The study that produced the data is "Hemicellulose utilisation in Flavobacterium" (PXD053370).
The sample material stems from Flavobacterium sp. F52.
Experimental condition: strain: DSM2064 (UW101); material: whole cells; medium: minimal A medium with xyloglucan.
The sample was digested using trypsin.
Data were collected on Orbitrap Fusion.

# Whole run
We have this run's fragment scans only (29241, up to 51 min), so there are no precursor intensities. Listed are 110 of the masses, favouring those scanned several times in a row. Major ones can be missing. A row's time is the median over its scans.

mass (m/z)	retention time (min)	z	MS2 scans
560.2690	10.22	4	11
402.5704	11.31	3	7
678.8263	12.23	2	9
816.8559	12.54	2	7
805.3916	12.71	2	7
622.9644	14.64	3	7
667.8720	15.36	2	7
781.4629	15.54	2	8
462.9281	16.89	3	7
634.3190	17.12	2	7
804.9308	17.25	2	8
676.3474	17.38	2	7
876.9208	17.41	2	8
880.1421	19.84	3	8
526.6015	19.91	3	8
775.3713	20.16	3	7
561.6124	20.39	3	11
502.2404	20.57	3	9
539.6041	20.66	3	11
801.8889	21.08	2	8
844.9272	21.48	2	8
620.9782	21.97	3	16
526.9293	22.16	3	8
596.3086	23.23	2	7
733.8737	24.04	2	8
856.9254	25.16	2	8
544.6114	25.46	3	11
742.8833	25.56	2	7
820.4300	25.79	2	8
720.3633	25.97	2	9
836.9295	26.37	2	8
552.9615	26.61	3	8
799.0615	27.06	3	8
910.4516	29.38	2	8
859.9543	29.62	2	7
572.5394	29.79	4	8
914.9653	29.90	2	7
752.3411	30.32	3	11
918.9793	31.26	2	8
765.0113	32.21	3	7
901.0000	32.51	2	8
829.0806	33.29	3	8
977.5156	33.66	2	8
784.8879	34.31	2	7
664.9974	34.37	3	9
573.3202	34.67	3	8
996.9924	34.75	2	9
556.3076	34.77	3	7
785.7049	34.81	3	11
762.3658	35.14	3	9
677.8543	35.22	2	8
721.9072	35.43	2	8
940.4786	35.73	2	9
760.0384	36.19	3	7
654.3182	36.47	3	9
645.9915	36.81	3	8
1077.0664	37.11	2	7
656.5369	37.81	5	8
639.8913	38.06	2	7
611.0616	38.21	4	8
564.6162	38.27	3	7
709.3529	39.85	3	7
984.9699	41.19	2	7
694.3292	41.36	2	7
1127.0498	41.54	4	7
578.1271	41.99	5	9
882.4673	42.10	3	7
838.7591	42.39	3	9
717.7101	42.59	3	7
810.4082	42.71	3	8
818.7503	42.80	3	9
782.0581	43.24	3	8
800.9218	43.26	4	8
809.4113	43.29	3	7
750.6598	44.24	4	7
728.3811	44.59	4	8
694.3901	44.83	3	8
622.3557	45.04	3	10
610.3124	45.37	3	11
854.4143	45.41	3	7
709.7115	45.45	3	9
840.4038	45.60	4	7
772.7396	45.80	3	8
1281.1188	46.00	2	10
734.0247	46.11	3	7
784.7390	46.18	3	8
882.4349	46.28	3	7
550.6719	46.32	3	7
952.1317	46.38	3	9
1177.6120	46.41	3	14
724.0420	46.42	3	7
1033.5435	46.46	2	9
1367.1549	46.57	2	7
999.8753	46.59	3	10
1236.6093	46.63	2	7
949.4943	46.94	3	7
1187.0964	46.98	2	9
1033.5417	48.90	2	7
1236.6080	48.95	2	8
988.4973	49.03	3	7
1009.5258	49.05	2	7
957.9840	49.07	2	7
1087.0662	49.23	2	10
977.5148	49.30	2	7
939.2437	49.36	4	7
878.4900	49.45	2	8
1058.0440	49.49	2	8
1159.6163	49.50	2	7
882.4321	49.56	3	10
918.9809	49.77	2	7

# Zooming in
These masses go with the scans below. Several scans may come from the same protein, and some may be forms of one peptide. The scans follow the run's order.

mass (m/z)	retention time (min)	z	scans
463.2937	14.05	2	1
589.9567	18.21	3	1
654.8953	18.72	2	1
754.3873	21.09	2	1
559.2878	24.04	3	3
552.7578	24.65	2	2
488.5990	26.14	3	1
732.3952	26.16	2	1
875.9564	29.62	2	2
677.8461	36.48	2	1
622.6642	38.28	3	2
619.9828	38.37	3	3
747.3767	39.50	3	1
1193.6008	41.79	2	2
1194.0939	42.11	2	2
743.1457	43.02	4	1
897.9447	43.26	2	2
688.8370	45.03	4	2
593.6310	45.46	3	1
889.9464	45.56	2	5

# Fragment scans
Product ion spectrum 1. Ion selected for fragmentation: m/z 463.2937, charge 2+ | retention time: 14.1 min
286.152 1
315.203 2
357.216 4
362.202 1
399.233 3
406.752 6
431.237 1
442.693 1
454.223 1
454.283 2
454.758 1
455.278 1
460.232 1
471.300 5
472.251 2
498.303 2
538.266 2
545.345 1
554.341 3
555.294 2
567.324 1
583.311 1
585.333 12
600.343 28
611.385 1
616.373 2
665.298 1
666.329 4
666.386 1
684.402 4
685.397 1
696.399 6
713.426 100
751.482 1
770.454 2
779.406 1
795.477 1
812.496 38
Top hit: not identified

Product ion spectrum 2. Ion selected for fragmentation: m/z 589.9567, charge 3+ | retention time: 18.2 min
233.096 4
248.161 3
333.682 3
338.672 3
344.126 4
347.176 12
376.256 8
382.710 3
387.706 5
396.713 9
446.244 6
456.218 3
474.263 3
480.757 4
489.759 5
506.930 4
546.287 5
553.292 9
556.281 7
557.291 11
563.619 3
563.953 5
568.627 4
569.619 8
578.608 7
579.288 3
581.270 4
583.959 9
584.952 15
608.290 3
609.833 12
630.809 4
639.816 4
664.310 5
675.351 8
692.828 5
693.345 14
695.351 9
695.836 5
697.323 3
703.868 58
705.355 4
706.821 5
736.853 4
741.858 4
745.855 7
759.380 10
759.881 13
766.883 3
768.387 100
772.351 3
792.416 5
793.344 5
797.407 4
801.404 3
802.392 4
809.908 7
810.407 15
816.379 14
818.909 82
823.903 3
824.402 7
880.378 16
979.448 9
Top hit: MTEGMIIRDETDKTK (confident)
Fragment assignments: 233.096 b(2) | 248.161 y(2) | 344.126 b(3)-H2O | 376.256 y(3) | 474.263 y(4)-NH3 | 553.292 y(9)++ | 583.959 precursor-H2O+++ | 609.833 y(10)++ | 675.351 y(11)++ | 695.351 y(12)-NH3++ | 703.868 y(12)++ | 759.380 y(13)-H2O++ | 759.881 y(13)-NH3++ | 768.387 y(13)++ | 809.908 y(14)-H2O++ | 810.407 y(14)-NH3++ | 818.909 y(14)++
Probable co-eluting peptide: HTIFGHVVSGM[+15.9949]DNVNK [z=3] - 556.281 b(5) | 693.345 b(6) | 792.416 b(7) | 793.344 y(7) | 880.378 y(8) | 979.448 y(9)

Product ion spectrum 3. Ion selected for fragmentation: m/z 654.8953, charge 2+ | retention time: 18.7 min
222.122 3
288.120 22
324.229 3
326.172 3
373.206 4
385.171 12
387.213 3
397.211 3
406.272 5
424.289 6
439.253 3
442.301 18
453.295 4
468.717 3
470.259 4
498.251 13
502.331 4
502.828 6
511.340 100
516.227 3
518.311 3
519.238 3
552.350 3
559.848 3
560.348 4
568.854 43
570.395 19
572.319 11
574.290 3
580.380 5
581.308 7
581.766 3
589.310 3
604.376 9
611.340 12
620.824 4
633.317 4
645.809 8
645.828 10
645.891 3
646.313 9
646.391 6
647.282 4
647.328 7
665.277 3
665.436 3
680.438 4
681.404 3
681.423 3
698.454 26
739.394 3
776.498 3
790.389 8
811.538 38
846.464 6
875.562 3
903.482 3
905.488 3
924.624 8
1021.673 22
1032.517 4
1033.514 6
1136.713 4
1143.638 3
Top hit: TADPIIQKPVVK (confident)
Fragment assignments: 288.120 b(3) | 324.229 internal PII | 326.172 internal DPI | 385.171 b(4) | 406.272 y(7)++ | 424.289 y(4)-H2O | 439.253 internal DPII | 442.301 y(4) | 470.259 a(5) | 498.251 b(5) | 502.828 y(9)-NH3++ | 511.340 y(9)++ | 559.848 y(10)-H2O++ | 560.348 y(10)-NH3++ | 568.854 y(10)++ | 570.395 y(5) | 580.380 internal PIIQK | 604.376 y(11)++ | 611.340 b(6) | 645.891 precursor-H2O++ | 646.391 precursor-NH3++ | 681.423 y(6)-NH3 | 698.454 y(6) | 739.394 b(7) | 811.538 y(7) | 924.624 y(8) | 1021.673 y(9) | 1136.713 y(10)

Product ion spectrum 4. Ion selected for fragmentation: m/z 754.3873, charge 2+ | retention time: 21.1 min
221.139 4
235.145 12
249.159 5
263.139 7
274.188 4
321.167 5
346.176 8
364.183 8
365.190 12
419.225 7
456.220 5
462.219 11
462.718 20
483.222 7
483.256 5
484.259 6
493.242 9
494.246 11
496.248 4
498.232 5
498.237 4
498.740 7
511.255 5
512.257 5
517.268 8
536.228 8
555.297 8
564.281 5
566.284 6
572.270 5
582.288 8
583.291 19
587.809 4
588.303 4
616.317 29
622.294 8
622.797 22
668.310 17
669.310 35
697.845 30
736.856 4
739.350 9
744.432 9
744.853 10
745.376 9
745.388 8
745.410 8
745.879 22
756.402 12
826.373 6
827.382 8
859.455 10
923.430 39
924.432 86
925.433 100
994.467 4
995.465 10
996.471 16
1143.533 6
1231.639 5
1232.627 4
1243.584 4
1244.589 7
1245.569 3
Top hit: IYGSDIDKVNEVR (confident)
Fragment assignments: 249.159 a(2) | 274.188 y(2) | 496.248 b(9)++ | 517.268 y(4) | 536.228 b(5) | 587.809 y(10)++ | 616.317 y(11)++ | 697.845 y(12)++ | 744.432 y(6) | 745.388 precursor-H2O++ | 745.879 precursor-NH3++ | 859.455 y(7) | 1231.639 y(11)
Probable co-eluting peptide: YVTFAPSAPGHDSR [z=2] - 263.139 b(2) | 364.183 b(3) | 511.255 b(4) | 582.288 b(5) | 668.310 y(6) | 826.373 y(8) | 923.430 y(9) | 994.467 y(10)

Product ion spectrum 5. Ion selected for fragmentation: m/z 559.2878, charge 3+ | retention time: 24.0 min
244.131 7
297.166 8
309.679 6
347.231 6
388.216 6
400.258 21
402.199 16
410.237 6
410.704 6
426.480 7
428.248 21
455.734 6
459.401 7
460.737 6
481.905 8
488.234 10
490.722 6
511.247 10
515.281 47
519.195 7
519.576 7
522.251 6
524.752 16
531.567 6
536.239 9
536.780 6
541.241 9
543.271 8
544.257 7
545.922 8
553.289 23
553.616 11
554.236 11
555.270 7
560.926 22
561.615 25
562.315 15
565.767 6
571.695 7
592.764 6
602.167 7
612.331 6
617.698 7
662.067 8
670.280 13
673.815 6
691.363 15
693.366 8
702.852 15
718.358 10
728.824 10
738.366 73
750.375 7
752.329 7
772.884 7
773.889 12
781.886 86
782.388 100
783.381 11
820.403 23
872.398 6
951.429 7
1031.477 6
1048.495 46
Top hit: LSADKIPMEESQSLK (confident)
Fragment assignments: 347.231 y(3) | 402.199 internal SADK | 410.704 y(7)++ | 428.248 internal ADKI | 515.281 b(5) | 524.752 y(9)++ | 553.289 precursor-H2O+++ | 553.616 precursor-NH3+++ | 562.315 y(5) | 691.363 y(6) | 702.852 y(12)++ | 738.366 y(13)++ | 772.884 y(14)-H2O++ | 781.886 y(14)++ | 782.388 y(14)++ M+1 | 820.403 y(7) | 951.429 y(8) | 1031.477 y(9)-NH3 | 1048.495 y(9)

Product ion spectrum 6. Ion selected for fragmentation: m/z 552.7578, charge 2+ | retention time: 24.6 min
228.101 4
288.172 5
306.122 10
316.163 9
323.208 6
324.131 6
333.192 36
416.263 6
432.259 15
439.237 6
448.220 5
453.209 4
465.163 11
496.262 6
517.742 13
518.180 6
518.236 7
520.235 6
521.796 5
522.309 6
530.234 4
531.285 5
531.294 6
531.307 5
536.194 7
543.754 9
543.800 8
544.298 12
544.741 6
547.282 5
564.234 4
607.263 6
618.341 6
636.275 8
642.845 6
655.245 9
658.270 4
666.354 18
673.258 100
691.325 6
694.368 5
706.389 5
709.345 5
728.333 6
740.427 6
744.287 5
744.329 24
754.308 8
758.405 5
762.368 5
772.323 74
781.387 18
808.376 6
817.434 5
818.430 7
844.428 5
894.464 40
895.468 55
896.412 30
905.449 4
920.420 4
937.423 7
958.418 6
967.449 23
Top hit: HADSFDVWK (confident)
Fragment assignments: 306.122 b(3)-H2O | 316.163 y(2)-NH3 | 324.131 b(3) | 333.192 y(2) | 432.259 y(3) | 465.163 internal DSFD | 543.754 precursor-H2O++ | 547.282 y(4) | 655.245 b(6)-H2O | 673.258 b(6) | 694.368 y(5) | 744.329 a(7) | 754.308 b(7)-H2O | 772.323 b(7) | 781.387 y(6) | 896.412 y(7) | 958.418 b(8) | 967.449 y(8)

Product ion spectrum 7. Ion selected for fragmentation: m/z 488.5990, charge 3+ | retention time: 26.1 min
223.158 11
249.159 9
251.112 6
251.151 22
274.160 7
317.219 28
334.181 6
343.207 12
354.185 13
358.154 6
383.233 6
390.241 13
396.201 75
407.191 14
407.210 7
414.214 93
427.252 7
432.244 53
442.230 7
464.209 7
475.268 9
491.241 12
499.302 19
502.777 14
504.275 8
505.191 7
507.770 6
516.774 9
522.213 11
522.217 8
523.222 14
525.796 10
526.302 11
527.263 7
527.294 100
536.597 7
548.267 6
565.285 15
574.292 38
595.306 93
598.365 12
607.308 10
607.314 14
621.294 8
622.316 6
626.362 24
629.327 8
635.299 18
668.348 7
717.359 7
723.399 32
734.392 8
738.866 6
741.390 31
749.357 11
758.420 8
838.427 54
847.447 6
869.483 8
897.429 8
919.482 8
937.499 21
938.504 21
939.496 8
Top hit: HLYLVDKYDIGK (confident)
Fragment assignments: 223.158 a(2) | 251.151 b(2) | 317.219 y(3) | 396.201 b(3)-H2O | 407.191 internal DKY | 414.214 b(3) | 432.244 y(4) | 499.302 a(4) | 507.770 b(8)-H2O++ | 516.774 b(8)++ | 522.217 internal DKYD | 525.796 y(9)++ | 526.302 y(9)++ M+1 | 527.294 b(4) | 565.285 b(9)-H2O++ | 574.292 b(9)++ | 595.306 y(5) | 598.365 a(5) | 622.316 b(10)-NH3++ | 626.362 b(5) | 723.399 y(6) | 741.390 b(6) | 838.427 y(7) | 869.483 b(7) | 919.482 y(8)-H2O | 937.499 y(8) | 938.504 y(8) M+1

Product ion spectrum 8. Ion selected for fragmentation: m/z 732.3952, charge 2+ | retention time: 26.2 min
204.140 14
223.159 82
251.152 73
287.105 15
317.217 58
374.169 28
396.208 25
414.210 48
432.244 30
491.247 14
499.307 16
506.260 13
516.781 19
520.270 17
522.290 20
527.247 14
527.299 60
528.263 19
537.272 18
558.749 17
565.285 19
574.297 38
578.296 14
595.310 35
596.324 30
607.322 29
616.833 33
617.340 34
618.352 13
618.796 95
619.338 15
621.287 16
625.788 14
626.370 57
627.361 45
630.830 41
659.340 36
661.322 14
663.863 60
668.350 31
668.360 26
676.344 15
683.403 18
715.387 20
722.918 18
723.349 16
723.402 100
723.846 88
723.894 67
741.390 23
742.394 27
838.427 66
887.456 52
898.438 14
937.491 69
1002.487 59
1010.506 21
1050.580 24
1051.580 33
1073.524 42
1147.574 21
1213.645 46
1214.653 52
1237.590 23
The same neutral mass as scan 7, at another charge and at about the same time. Recurring here: scan 7's b(8)++, b(9)++, y(3), y(4), y(5), y(6), y(7) and y(8).
Top hit: HLYLVDKYDIGK (confident)
Fragment assignments: 223.159 a(2) | 251.152 b(2) | 317.217 y(3) | 396.208 b(3)-H2O | 414.210 b(3) | 432.244 y(4) | 491.247 internal YLVD | 506.260 internal VDKY | 516.781 b(8)++ | 527.299 b(4) | 565.285 b(9)-H2O++ | 574.297 b(9)++ | 595.310 y(5) | 607.322 y(10)++ | 626.370 b(5) | 630.830 b(10)++ | 659.340 b(11)++ | 663.863 y(11)++ | 723.402 y(6) | 723.894 precursor-NH3++ | 741.390 b(6) | 838.427 y(7) | 937.491 y(8) | 1050.580 y(9) | 1147.574 b(9) | 1213.645 y(10) | 1214.653 y(10) M+1

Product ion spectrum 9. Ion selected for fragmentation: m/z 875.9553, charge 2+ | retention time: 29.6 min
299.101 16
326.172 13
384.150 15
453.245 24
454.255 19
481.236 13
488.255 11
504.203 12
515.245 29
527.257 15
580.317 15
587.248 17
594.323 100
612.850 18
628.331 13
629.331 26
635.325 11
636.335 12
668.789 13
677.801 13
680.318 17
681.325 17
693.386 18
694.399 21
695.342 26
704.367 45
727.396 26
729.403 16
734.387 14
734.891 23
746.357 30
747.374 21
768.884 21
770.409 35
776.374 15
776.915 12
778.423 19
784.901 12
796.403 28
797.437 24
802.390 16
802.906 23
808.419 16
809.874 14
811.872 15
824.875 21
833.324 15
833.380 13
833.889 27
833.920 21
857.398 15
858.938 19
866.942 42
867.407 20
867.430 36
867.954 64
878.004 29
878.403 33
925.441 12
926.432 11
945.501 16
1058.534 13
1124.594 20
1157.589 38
Top hit: LTEHIVDFENVGHLK (confident)
Fragment assignments: 326.172 b(3)-H2O | 453.245 a(4) | 481.236 b(4) | 594.323 b(5) | 693.386 b(6) | 704.367 y(12)++ | 746.357 b(13)++ | 768.884 y(13)++ | 778.423 y(7)-H2O | 802.906 b(14)++ | 808.419 b(7) | 866.942 precursor-H2O++ | 867.430 precursor-NH3++ | 1058.534 y(9) | 1157.589 y(10)

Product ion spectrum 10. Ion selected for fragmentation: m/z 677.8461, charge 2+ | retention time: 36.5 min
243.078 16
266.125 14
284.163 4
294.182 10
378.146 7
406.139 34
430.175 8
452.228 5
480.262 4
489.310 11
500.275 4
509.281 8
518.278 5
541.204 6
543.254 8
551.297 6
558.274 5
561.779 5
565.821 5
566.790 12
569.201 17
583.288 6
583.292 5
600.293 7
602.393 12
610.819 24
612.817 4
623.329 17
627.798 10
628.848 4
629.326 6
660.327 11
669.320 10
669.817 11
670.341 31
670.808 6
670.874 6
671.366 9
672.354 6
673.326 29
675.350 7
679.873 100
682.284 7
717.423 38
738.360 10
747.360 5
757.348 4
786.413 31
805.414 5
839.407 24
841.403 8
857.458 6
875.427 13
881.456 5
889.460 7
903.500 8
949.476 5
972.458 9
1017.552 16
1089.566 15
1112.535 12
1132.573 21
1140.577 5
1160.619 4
Top hit: GHAPDNIVAWFK (probable)
Fragment assignments: 266.125 b(3) | 294.182 y(2) | 480.262 y(3) | 551.297 y(4) | 875.427 b(9) | 1089.566 y(9) | 1160.619 y(10)

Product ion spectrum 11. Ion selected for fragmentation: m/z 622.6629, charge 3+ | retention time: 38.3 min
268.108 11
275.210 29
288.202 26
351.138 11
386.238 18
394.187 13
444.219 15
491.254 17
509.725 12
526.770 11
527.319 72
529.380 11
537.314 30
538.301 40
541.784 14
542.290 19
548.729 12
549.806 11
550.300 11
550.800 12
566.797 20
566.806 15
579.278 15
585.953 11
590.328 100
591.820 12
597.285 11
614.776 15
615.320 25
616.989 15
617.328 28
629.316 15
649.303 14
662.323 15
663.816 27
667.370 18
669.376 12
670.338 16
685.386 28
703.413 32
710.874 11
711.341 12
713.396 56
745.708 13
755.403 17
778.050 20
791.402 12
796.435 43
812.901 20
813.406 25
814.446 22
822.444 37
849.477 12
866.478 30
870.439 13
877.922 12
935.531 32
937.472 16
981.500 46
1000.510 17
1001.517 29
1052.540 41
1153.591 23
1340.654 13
Top hit: KIDGLWTADYLWEKK (confident)
Fragment assignments: 275.210 y(2) | 386.238 y(3)-H2O | 491.254 y(7)++ | 526.770 y(8)++ | 527.319 b(5) | 590.328 y(4) | 616.989 precursor-NH3+++ | 617.328 precursor-NH3+++ M+1 | 670.338 y(10)++ | 703.413 y(5) | 713.396 b(6) | 796.435 b(7)-H2O | 812.901 y(13)++ | 813.406 y(13)++ M+1 | 814.446 b(7) | 866.478 y(6) | 981.500 y(7) | 1000.510 b(9) | 1052.540 y(8) | 1153.591 y(9)

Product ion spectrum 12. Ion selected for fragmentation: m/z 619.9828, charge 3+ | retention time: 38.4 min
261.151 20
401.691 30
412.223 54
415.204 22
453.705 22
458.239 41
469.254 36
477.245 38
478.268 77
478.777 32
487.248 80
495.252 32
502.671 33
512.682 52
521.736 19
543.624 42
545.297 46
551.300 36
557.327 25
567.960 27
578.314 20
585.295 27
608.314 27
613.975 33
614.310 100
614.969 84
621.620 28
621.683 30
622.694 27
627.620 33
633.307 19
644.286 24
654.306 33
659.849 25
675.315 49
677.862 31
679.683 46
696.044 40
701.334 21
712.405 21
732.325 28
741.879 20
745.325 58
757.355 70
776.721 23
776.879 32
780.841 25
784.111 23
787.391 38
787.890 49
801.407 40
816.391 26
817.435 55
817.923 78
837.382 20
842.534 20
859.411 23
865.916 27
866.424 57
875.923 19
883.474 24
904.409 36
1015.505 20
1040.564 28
Top hit: KQETPKEIFDFFSNK (confident)
Fragment assignments: 261.151 y(2) | 412.223 b(7)-H2O++ | 469.254 b(8)-NH3++ | 477.245 y(4)-H2O | 487.248 b(4) | 495.252 y(4) | 551.300 b(9)++ | 613.975 precursor-H2O+++ | 614.310 precursor-NH3+++ | 712.405 b(6) | 757.355 y(6) | 801.407 y(13)++ | 904.409 y(7)

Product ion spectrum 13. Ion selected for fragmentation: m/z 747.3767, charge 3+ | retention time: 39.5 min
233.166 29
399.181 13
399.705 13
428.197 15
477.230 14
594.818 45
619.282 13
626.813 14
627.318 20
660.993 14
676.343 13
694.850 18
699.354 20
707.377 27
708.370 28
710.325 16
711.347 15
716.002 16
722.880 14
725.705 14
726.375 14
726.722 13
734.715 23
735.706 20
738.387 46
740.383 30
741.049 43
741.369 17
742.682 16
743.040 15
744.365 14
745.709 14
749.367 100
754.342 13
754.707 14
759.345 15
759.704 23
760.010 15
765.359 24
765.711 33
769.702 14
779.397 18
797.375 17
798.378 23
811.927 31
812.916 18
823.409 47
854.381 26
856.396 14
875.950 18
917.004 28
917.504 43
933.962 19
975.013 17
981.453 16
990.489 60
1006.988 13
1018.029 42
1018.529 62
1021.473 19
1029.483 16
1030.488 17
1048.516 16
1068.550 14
Top hit: FLNDQFPKPLSVGPM[+15.9949]AGFMK (possible); else FLNDQFPKPLSVGPMAGFM[+15.9949]K (unlikely)
Too few site-determining ions to place the modification firmly.
Fragment assignments, assuming the first: 233.166 a(2) | 399.181 y(7)++ | 477.230 y(9)++ | 738.387 y(14)++ | 741.369 precursor-H2O+++ | 765.359 b(6) | 797.375 y(7) | 811.927 y(15)++ | 854.381 y(8) | 875.950 y(16)++ | 990.489 b(8)

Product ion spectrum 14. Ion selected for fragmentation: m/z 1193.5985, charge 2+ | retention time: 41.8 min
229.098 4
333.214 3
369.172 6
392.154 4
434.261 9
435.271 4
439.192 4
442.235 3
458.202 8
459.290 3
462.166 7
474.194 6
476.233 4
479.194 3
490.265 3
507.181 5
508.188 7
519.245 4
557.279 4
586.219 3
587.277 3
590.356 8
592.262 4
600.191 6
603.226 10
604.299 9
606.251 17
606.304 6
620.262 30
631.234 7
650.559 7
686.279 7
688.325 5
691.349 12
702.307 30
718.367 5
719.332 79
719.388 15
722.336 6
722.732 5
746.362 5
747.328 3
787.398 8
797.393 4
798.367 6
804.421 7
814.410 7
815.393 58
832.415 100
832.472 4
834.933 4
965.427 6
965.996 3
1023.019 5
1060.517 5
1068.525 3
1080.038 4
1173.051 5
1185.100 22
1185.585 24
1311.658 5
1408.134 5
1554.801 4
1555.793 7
Top hit: LDNNYVLPFNTFTQEGVTVSK (probable)
Fragment assignments: 333.214 y(3) | 392.154 internal NNY | 434.261 y(4) | 439.192 b(4)-H2O | 490.265 internal NYVL | 507.181 internal DNNY | 590.356 y(6) | 620.262 b(5) | 702.307 b(6)-NH3 | 719.332 b(6) | 719.388 y(7) | 804.421 a(7) | 814.410 b(7)-H2O | 815.393 b(7)-NH3 | 832.415 b(7) | 1185.100 precursor-NH3++ | 1554.801 y(14) | 1555.793 y(14) M+1

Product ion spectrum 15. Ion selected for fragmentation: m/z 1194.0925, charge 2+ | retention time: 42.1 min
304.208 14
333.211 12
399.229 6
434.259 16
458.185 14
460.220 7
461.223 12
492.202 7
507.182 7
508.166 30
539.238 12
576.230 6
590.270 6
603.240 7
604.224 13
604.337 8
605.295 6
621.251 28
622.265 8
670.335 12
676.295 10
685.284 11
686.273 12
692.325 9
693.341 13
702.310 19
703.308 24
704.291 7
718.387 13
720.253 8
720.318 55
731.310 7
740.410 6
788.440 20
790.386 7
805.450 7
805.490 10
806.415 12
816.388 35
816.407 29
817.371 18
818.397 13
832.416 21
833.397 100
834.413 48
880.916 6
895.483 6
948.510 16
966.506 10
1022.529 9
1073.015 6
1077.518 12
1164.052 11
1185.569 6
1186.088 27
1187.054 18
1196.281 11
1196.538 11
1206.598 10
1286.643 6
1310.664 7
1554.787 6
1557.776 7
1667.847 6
Relative to scan 14, this peptide measures about 0.99 Da heavier. The peaks in common include scan 14's y(3), y(4) and y(14). Shifted by that mass: scan 14's b(5) to 621.251, b(6) to 720.318, b(7) to 833.397.
Top hit: LDN[+0.9840]NYVLPFNTFTQEGVTVSK (possible); else LDNN[+0.9840]YVLPFNTFTQEGVTVSK (unlikely)
Too few site-determining ions to place the modification firmly.
Fragment assignments, assuming the first: 333.211 y(3) | 434.259 y(4) | 458.185 b(4) | 460.220 internal PFNT | 508.166 internal DN[+0.9840]NY | 603.240 b(5)-H2O | 604.224 b(5)-NH3 | 621.251 b(5) | 692.325 a(6) | 702.310 b(6)-H2O | 720.318 b(6) | 816.388 b(7)-NH3 | 833.397 b(7) | 948.510 y(9) | 1022.529 y(18)++ | 1077.518 b(9) | 1185.569 precursor-NH3++ | 1310.664 y(12) | 1554.787 y(14) | 1667.847 y(15)

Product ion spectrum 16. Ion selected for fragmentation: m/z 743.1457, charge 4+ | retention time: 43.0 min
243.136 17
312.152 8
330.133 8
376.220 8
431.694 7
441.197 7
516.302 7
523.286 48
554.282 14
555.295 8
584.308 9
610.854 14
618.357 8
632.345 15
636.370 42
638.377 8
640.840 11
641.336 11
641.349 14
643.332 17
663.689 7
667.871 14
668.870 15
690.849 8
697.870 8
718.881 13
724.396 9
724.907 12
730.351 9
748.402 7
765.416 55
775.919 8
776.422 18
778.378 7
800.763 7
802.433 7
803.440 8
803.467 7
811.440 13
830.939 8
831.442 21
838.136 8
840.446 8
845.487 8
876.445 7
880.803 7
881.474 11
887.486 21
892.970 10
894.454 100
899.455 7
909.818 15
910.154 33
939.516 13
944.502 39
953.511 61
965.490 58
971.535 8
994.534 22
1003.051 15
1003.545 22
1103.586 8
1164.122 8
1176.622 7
Top hit: ELSELAPLHNPAHLVGINVAEEIFASAK (probable)
Fragment assignments: 243.136 b(2) | 312.152 b(3)-H2O | 376.220 y(4) | 441.197 b(4)-H2O | 523.286 y(5) | 554.282 b(5)-H2O | 618.357 y(6)-H2O | 636.370 y(6) | 643.332 b(6) | 724.396 y(14)++ | 765.416 y(7) | 776.422 y(22)+++ | 802.433 b(15)-H2O++ | 811.440 b(15)++ | 830.939 b(16)-H2O++ | 831.442 b(16)-NH3++ | 840.446 y(16)-H2O++ | 876.445 y(8)-H2O | 880.803 y(25)+++ | 887.486 b(17)-H2O++ | 894.454 y(8) | 909.818 y(26)+++ | 910.154 y(26)+++ M+1 | 944.502 b(18)-H2O++ | 953.511 b(18)++ | 965.490 y(9) | 994.534 b(19)-NH3++ | 1003.051 b(19)++ | 1003.545 b(19)++ M+1 | 1164.122 y(22)++

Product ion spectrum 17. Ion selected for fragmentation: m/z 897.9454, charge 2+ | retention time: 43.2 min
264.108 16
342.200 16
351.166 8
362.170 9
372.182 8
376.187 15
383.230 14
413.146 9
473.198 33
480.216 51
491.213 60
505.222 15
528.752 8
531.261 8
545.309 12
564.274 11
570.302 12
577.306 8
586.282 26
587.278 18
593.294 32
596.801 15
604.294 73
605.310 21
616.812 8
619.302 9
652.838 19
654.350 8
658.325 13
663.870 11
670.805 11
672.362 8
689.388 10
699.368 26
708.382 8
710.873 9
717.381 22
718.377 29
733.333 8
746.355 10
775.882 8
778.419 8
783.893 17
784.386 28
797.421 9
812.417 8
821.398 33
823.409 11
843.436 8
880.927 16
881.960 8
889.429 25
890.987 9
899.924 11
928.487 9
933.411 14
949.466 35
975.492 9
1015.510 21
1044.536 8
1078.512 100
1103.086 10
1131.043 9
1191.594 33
Top hit: EVFDLIEQDIIEGM[+15.9949]K (confident)
Fragment assignments: 342.200 internal DLI | 351.166 y(3) | 362.170 internal VFD | 376.187 b(3) | 473.198 b(4)-H2O | 480.216 y(4) | 491.213 b(4) | 586.282 b(5)-H2O | 593.294 y(5) | 604.294 b(5) | 652.838 y(11)++ | 689.388 a(6) | 699.368 b(6)-H2O | 717.381 b(6) | 783.893 y(13)++ | 821.398 y(7) | 889.429 precursor-NH3++ | 949.466 y(8) | 1078.512 y(9) | 1191.594 y(10)

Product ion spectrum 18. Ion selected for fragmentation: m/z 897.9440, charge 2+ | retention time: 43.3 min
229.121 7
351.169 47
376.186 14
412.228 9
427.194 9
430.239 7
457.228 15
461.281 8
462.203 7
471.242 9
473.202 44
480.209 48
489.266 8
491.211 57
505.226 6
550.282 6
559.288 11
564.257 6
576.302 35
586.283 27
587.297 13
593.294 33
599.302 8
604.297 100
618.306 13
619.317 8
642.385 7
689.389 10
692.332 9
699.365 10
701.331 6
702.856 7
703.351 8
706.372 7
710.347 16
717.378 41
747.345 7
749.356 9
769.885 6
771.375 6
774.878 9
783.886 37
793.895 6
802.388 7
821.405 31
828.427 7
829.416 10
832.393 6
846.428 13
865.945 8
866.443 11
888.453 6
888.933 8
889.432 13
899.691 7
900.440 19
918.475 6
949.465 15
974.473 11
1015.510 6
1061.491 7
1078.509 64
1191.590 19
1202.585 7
The same precursor as scan 17 and at about the same time. Shared peaks include scan 17's y(3), y(4), y(5), y(7), y(8), y(9), y(10) and y(13)++.
Top hit: EVFDLIEQDIIEGM[+15.9949]K (confident)
Fragment assignments: 229.121 b(2) | 351.169 y(3) | 376.186 b(3) | 462.203 y(4)-H2O | 471.242 internal DLIE | 473.202 b(4)-H2O | 480.209 y(4) | 489.266 internal FDLI | 491.211 b(4) | 576.302 a(5) | 586.283 b(5)-H2O | 587.297 y(10)-H2O++ | 593.294 y(5) | 604.297 b(5) | 689.389 a(6) | 699.365 b(6)-H2O | 706.372 y(6) | 710.347 y(12)++ | 717.378 b(6) | 774.878 y(13)-H2O++ | 783.886 y(13)++ | 821.405 y(7) | 846.428 b(7) | 865.945 precursor-CH4SO++ | 866.443 precursor-CH4SO++ M+1 | 888.933 precursor-H2O++ | 889.432 precursor-NH3++ | 949.465 y(8) | 974.473 b(8) | 1061.491 y(9)-NH3 | 1078.509 y(9) | 1191.590 y(10) | 1202.585 b(10)

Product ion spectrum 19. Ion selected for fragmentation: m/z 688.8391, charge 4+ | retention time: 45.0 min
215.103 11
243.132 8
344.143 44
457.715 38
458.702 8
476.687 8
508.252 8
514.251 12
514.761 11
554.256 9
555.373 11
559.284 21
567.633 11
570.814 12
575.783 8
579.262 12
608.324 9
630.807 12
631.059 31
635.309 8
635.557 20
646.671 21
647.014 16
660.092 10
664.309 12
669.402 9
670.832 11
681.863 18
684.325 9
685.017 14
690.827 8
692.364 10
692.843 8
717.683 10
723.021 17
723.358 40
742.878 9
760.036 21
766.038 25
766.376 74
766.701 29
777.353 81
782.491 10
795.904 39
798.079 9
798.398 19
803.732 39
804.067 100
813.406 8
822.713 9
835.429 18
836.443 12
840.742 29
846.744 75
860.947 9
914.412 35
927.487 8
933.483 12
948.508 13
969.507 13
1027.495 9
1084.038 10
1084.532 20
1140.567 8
Top hit: DVEIEDDAFKHIEAIIHSMTPGER (probable)
Fragment assignments: 215.103 b(2) | 344.143 b(3) | 457.715 y(8)++ | 514.251 y(9)++ | 559.284 y(5) | 635.309 y(22)++++ | 635.557 y(22)++++ M+1 | 670.832 y(12)++ | 684.325 precursor-H2O++++ | 723.021 y(19)+++ | 723.358 y(19)+++ M+1 | 766.038 y(20)+++ | 777.353 y(7) | 795.904 y(14)++ | 803.732 y(21)+++ | 804.067 y(21)+++ M+1 | 846.744 y(22)+++ | 914.412 y(8) | 933.483 y(16)++ | 1027.495 y(9) | 1084.038 y(19)++ | 1084.532 y(19)++ M+1 | 1140.567 y(10)

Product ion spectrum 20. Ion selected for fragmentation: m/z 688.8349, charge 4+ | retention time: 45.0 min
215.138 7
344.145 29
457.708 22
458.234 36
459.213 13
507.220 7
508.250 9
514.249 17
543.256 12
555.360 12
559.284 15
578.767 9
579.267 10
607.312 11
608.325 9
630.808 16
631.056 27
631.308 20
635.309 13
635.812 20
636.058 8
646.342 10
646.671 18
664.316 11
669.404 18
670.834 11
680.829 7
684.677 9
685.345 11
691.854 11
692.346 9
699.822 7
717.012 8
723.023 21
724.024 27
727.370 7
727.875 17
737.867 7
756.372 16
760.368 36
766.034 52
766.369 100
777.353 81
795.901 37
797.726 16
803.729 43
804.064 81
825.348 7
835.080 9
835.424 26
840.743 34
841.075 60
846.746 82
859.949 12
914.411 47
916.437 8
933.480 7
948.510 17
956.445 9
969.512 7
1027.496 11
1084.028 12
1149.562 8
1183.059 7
Same precursor as scan 19 and at about the same time. Recurring here: scan 19's y(14)++, y(16)++, y(19)++, y(19)+++, y(20)+++, y(21)+++, y(22)+++ and y(22)++++.
Top hit: DVEIEDDAFKHIEAIIHSMTPGER (confident)
Fragment assignments: 344.145 b(3) | 457.708 y(8)++ | 458.234 y(4) | 514.249 y(9)++ | 559.284 y(5) | 635.309 y(22)++++ | 646.342 y(17)+++ | 646.671 y(17)+++ M+1 | 670.834 y(12)++ | 684.677 y(18)+++ | 723.023 y(19)+++ | 727.370 y(13)++ | 766.034 y(20)+++ | 766.369 y(20)+++ M+1 | 777.353 y(7) | 795.901 y(14)++ | 803.729 y(21)+++ | 804.064 y(21)+++ M+1 | 846.746 y(22)+++ | 859.949 y(15)++ | 914.411 y(8) | 933.480 y(16)++ | 1027.496 y(9) | 1084.028 y(19)++

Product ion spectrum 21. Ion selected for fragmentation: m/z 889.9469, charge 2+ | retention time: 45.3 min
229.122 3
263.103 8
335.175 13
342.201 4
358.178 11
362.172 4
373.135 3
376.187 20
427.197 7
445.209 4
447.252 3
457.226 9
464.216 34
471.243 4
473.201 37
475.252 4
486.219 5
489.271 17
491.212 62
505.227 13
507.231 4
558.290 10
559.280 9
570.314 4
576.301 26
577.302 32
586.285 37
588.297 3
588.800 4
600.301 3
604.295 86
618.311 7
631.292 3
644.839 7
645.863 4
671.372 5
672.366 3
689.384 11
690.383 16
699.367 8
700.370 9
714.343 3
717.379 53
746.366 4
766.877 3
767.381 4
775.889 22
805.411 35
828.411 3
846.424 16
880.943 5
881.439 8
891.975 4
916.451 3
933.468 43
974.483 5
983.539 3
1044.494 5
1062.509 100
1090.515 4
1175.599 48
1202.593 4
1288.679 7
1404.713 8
Compared with scan 18, this peptide measures about 15.99 Da lighter. Shared peaks include that scan's b(3), b(4), b(5), b(6), b(7), b(8) and b(10). Shifted by that mass: that scan's y(3) to 335.175, y(4) to 464.216, y(5) to 577.302, y(6) to 690.383, y(7) to 805.411.
Top hit: EVFDLIEQDIIEGMK (confident)
Fragment assignments: 263.103 internal FD | 335.175 y(3) | 342.201 internal DLI | 358.178 b(3)-H2O | 362.172 internal VFD | 373.135 internal EQD | 376.187 b(3) | 464.216 y(4) | 471.243 internal DLIE | 473.201 b(4)-H2O | 475.252 internal VFDL | 486.219 internal IEQD | 489.271 internal FDLI | 491.212 b(4) | 576.301 a(5) | 577.302 y(5) | 586.285 b(5)-H2O | 588.297 y(10)++ | 588.800 y(10)++ M+1 | 604.295 b(5) | 644.839 y(11)++ | 672.366 y(6)-H2O | 689.384 a(6) | 690.383 y(6) | 699.367 b(6)-H2O | 717.379 b(6) | 766.877 y(13)-H2O++ | 767.381 y(13)-NH3++ | 775.889 y(13)++ | 805.411 y(7) | 828.411 b(7)-H2O | 846.424 b(7) | 880.943 precursor-H2O++ | 881.439 precursor-NH3++ | 916.451 y(8)-NH3 | 933.468 y(8) | 974.483 b(8) | 1044.494 y(9)-H2O | 1062.509 y(9) | 1175.599 y(10) | 1202.593 b(10) | 1288.679 y(11)

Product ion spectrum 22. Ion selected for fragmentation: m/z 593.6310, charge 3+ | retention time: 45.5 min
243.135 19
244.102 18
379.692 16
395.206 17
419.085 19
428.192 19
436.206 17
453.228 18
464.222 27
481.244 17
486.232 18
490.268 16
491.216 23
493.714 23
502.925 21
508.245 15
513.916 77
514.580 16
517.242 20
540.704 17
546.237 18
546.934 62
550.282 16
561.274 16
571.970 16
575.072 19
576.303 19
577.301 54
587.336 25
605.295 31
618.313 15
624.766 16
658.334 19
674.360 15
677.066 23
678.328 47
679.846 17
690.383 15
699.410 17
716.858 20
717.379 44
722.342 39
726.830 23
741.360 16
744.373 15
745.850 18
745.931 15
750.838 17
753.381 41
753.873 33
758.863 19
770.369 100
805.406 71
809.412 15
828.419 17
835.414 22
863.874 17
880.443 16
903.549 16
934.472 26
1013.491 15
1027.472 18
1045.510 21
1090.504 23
The same neutral mass as scan 21, in a different charge state and at about the same time. Recurring here: that scan's b(4), b(6), y(4), y(5), y(6) and y(7).
Top hit: EVFDLIEQDIIEGMK (probable)
Fragment assignments: 464.222 y(4) | 491.216 b(4) | 577.301 y(5) | 690.383 y(6) | 717.379 b(6) | 805.406 y(7) | 828.419 b(7)-H2O

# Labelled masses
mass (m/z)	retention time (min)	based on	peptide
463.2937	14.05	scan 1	not assigned
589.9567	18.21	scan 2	MTEGMIIRDETDKTK
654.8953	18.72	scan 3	TADPIIQKPVVK
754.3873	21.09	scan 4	IYGSDIDKVNEVR
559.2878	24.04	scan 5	LSADKIPMEESQSLK
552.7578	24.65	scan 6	HADSFDVWK
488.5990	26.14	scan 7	HLYLVDKYDIGK
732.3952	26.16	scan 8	HLYLVDKYDIGK
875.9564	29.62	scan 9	LTEHIVDFENVGHLK
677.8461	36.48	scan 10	GHAPDNIVAWFK
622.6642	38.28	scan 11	KIDGLWTADYLWEKK
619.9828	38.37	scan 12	KQETPKEIFDFFSNK
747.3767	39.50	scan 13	FLNDQFPKPLSVGPM[+15.9949]AGFMK (site uncertain)
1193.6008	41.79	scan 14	LDNNYVLPFNTFTQEGVTVSK
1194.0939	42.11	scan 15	LDN[+0.9840]NYVLPFNTFTQEGVTVSK (site uncertain)
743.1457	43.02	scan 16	ELSELAPLHNPAHLVGINVAEEIFASAK
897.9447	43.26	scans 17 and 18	EVFDLIEQDIIEGM[+15.9949]K
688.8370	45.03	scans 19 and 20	DVEIEDDAFKHIEAIIHSMTPGER
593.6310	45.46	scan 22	EVFDLIEQDIIEGMK
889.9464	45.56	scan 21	EVFDLIEQDIIEGMK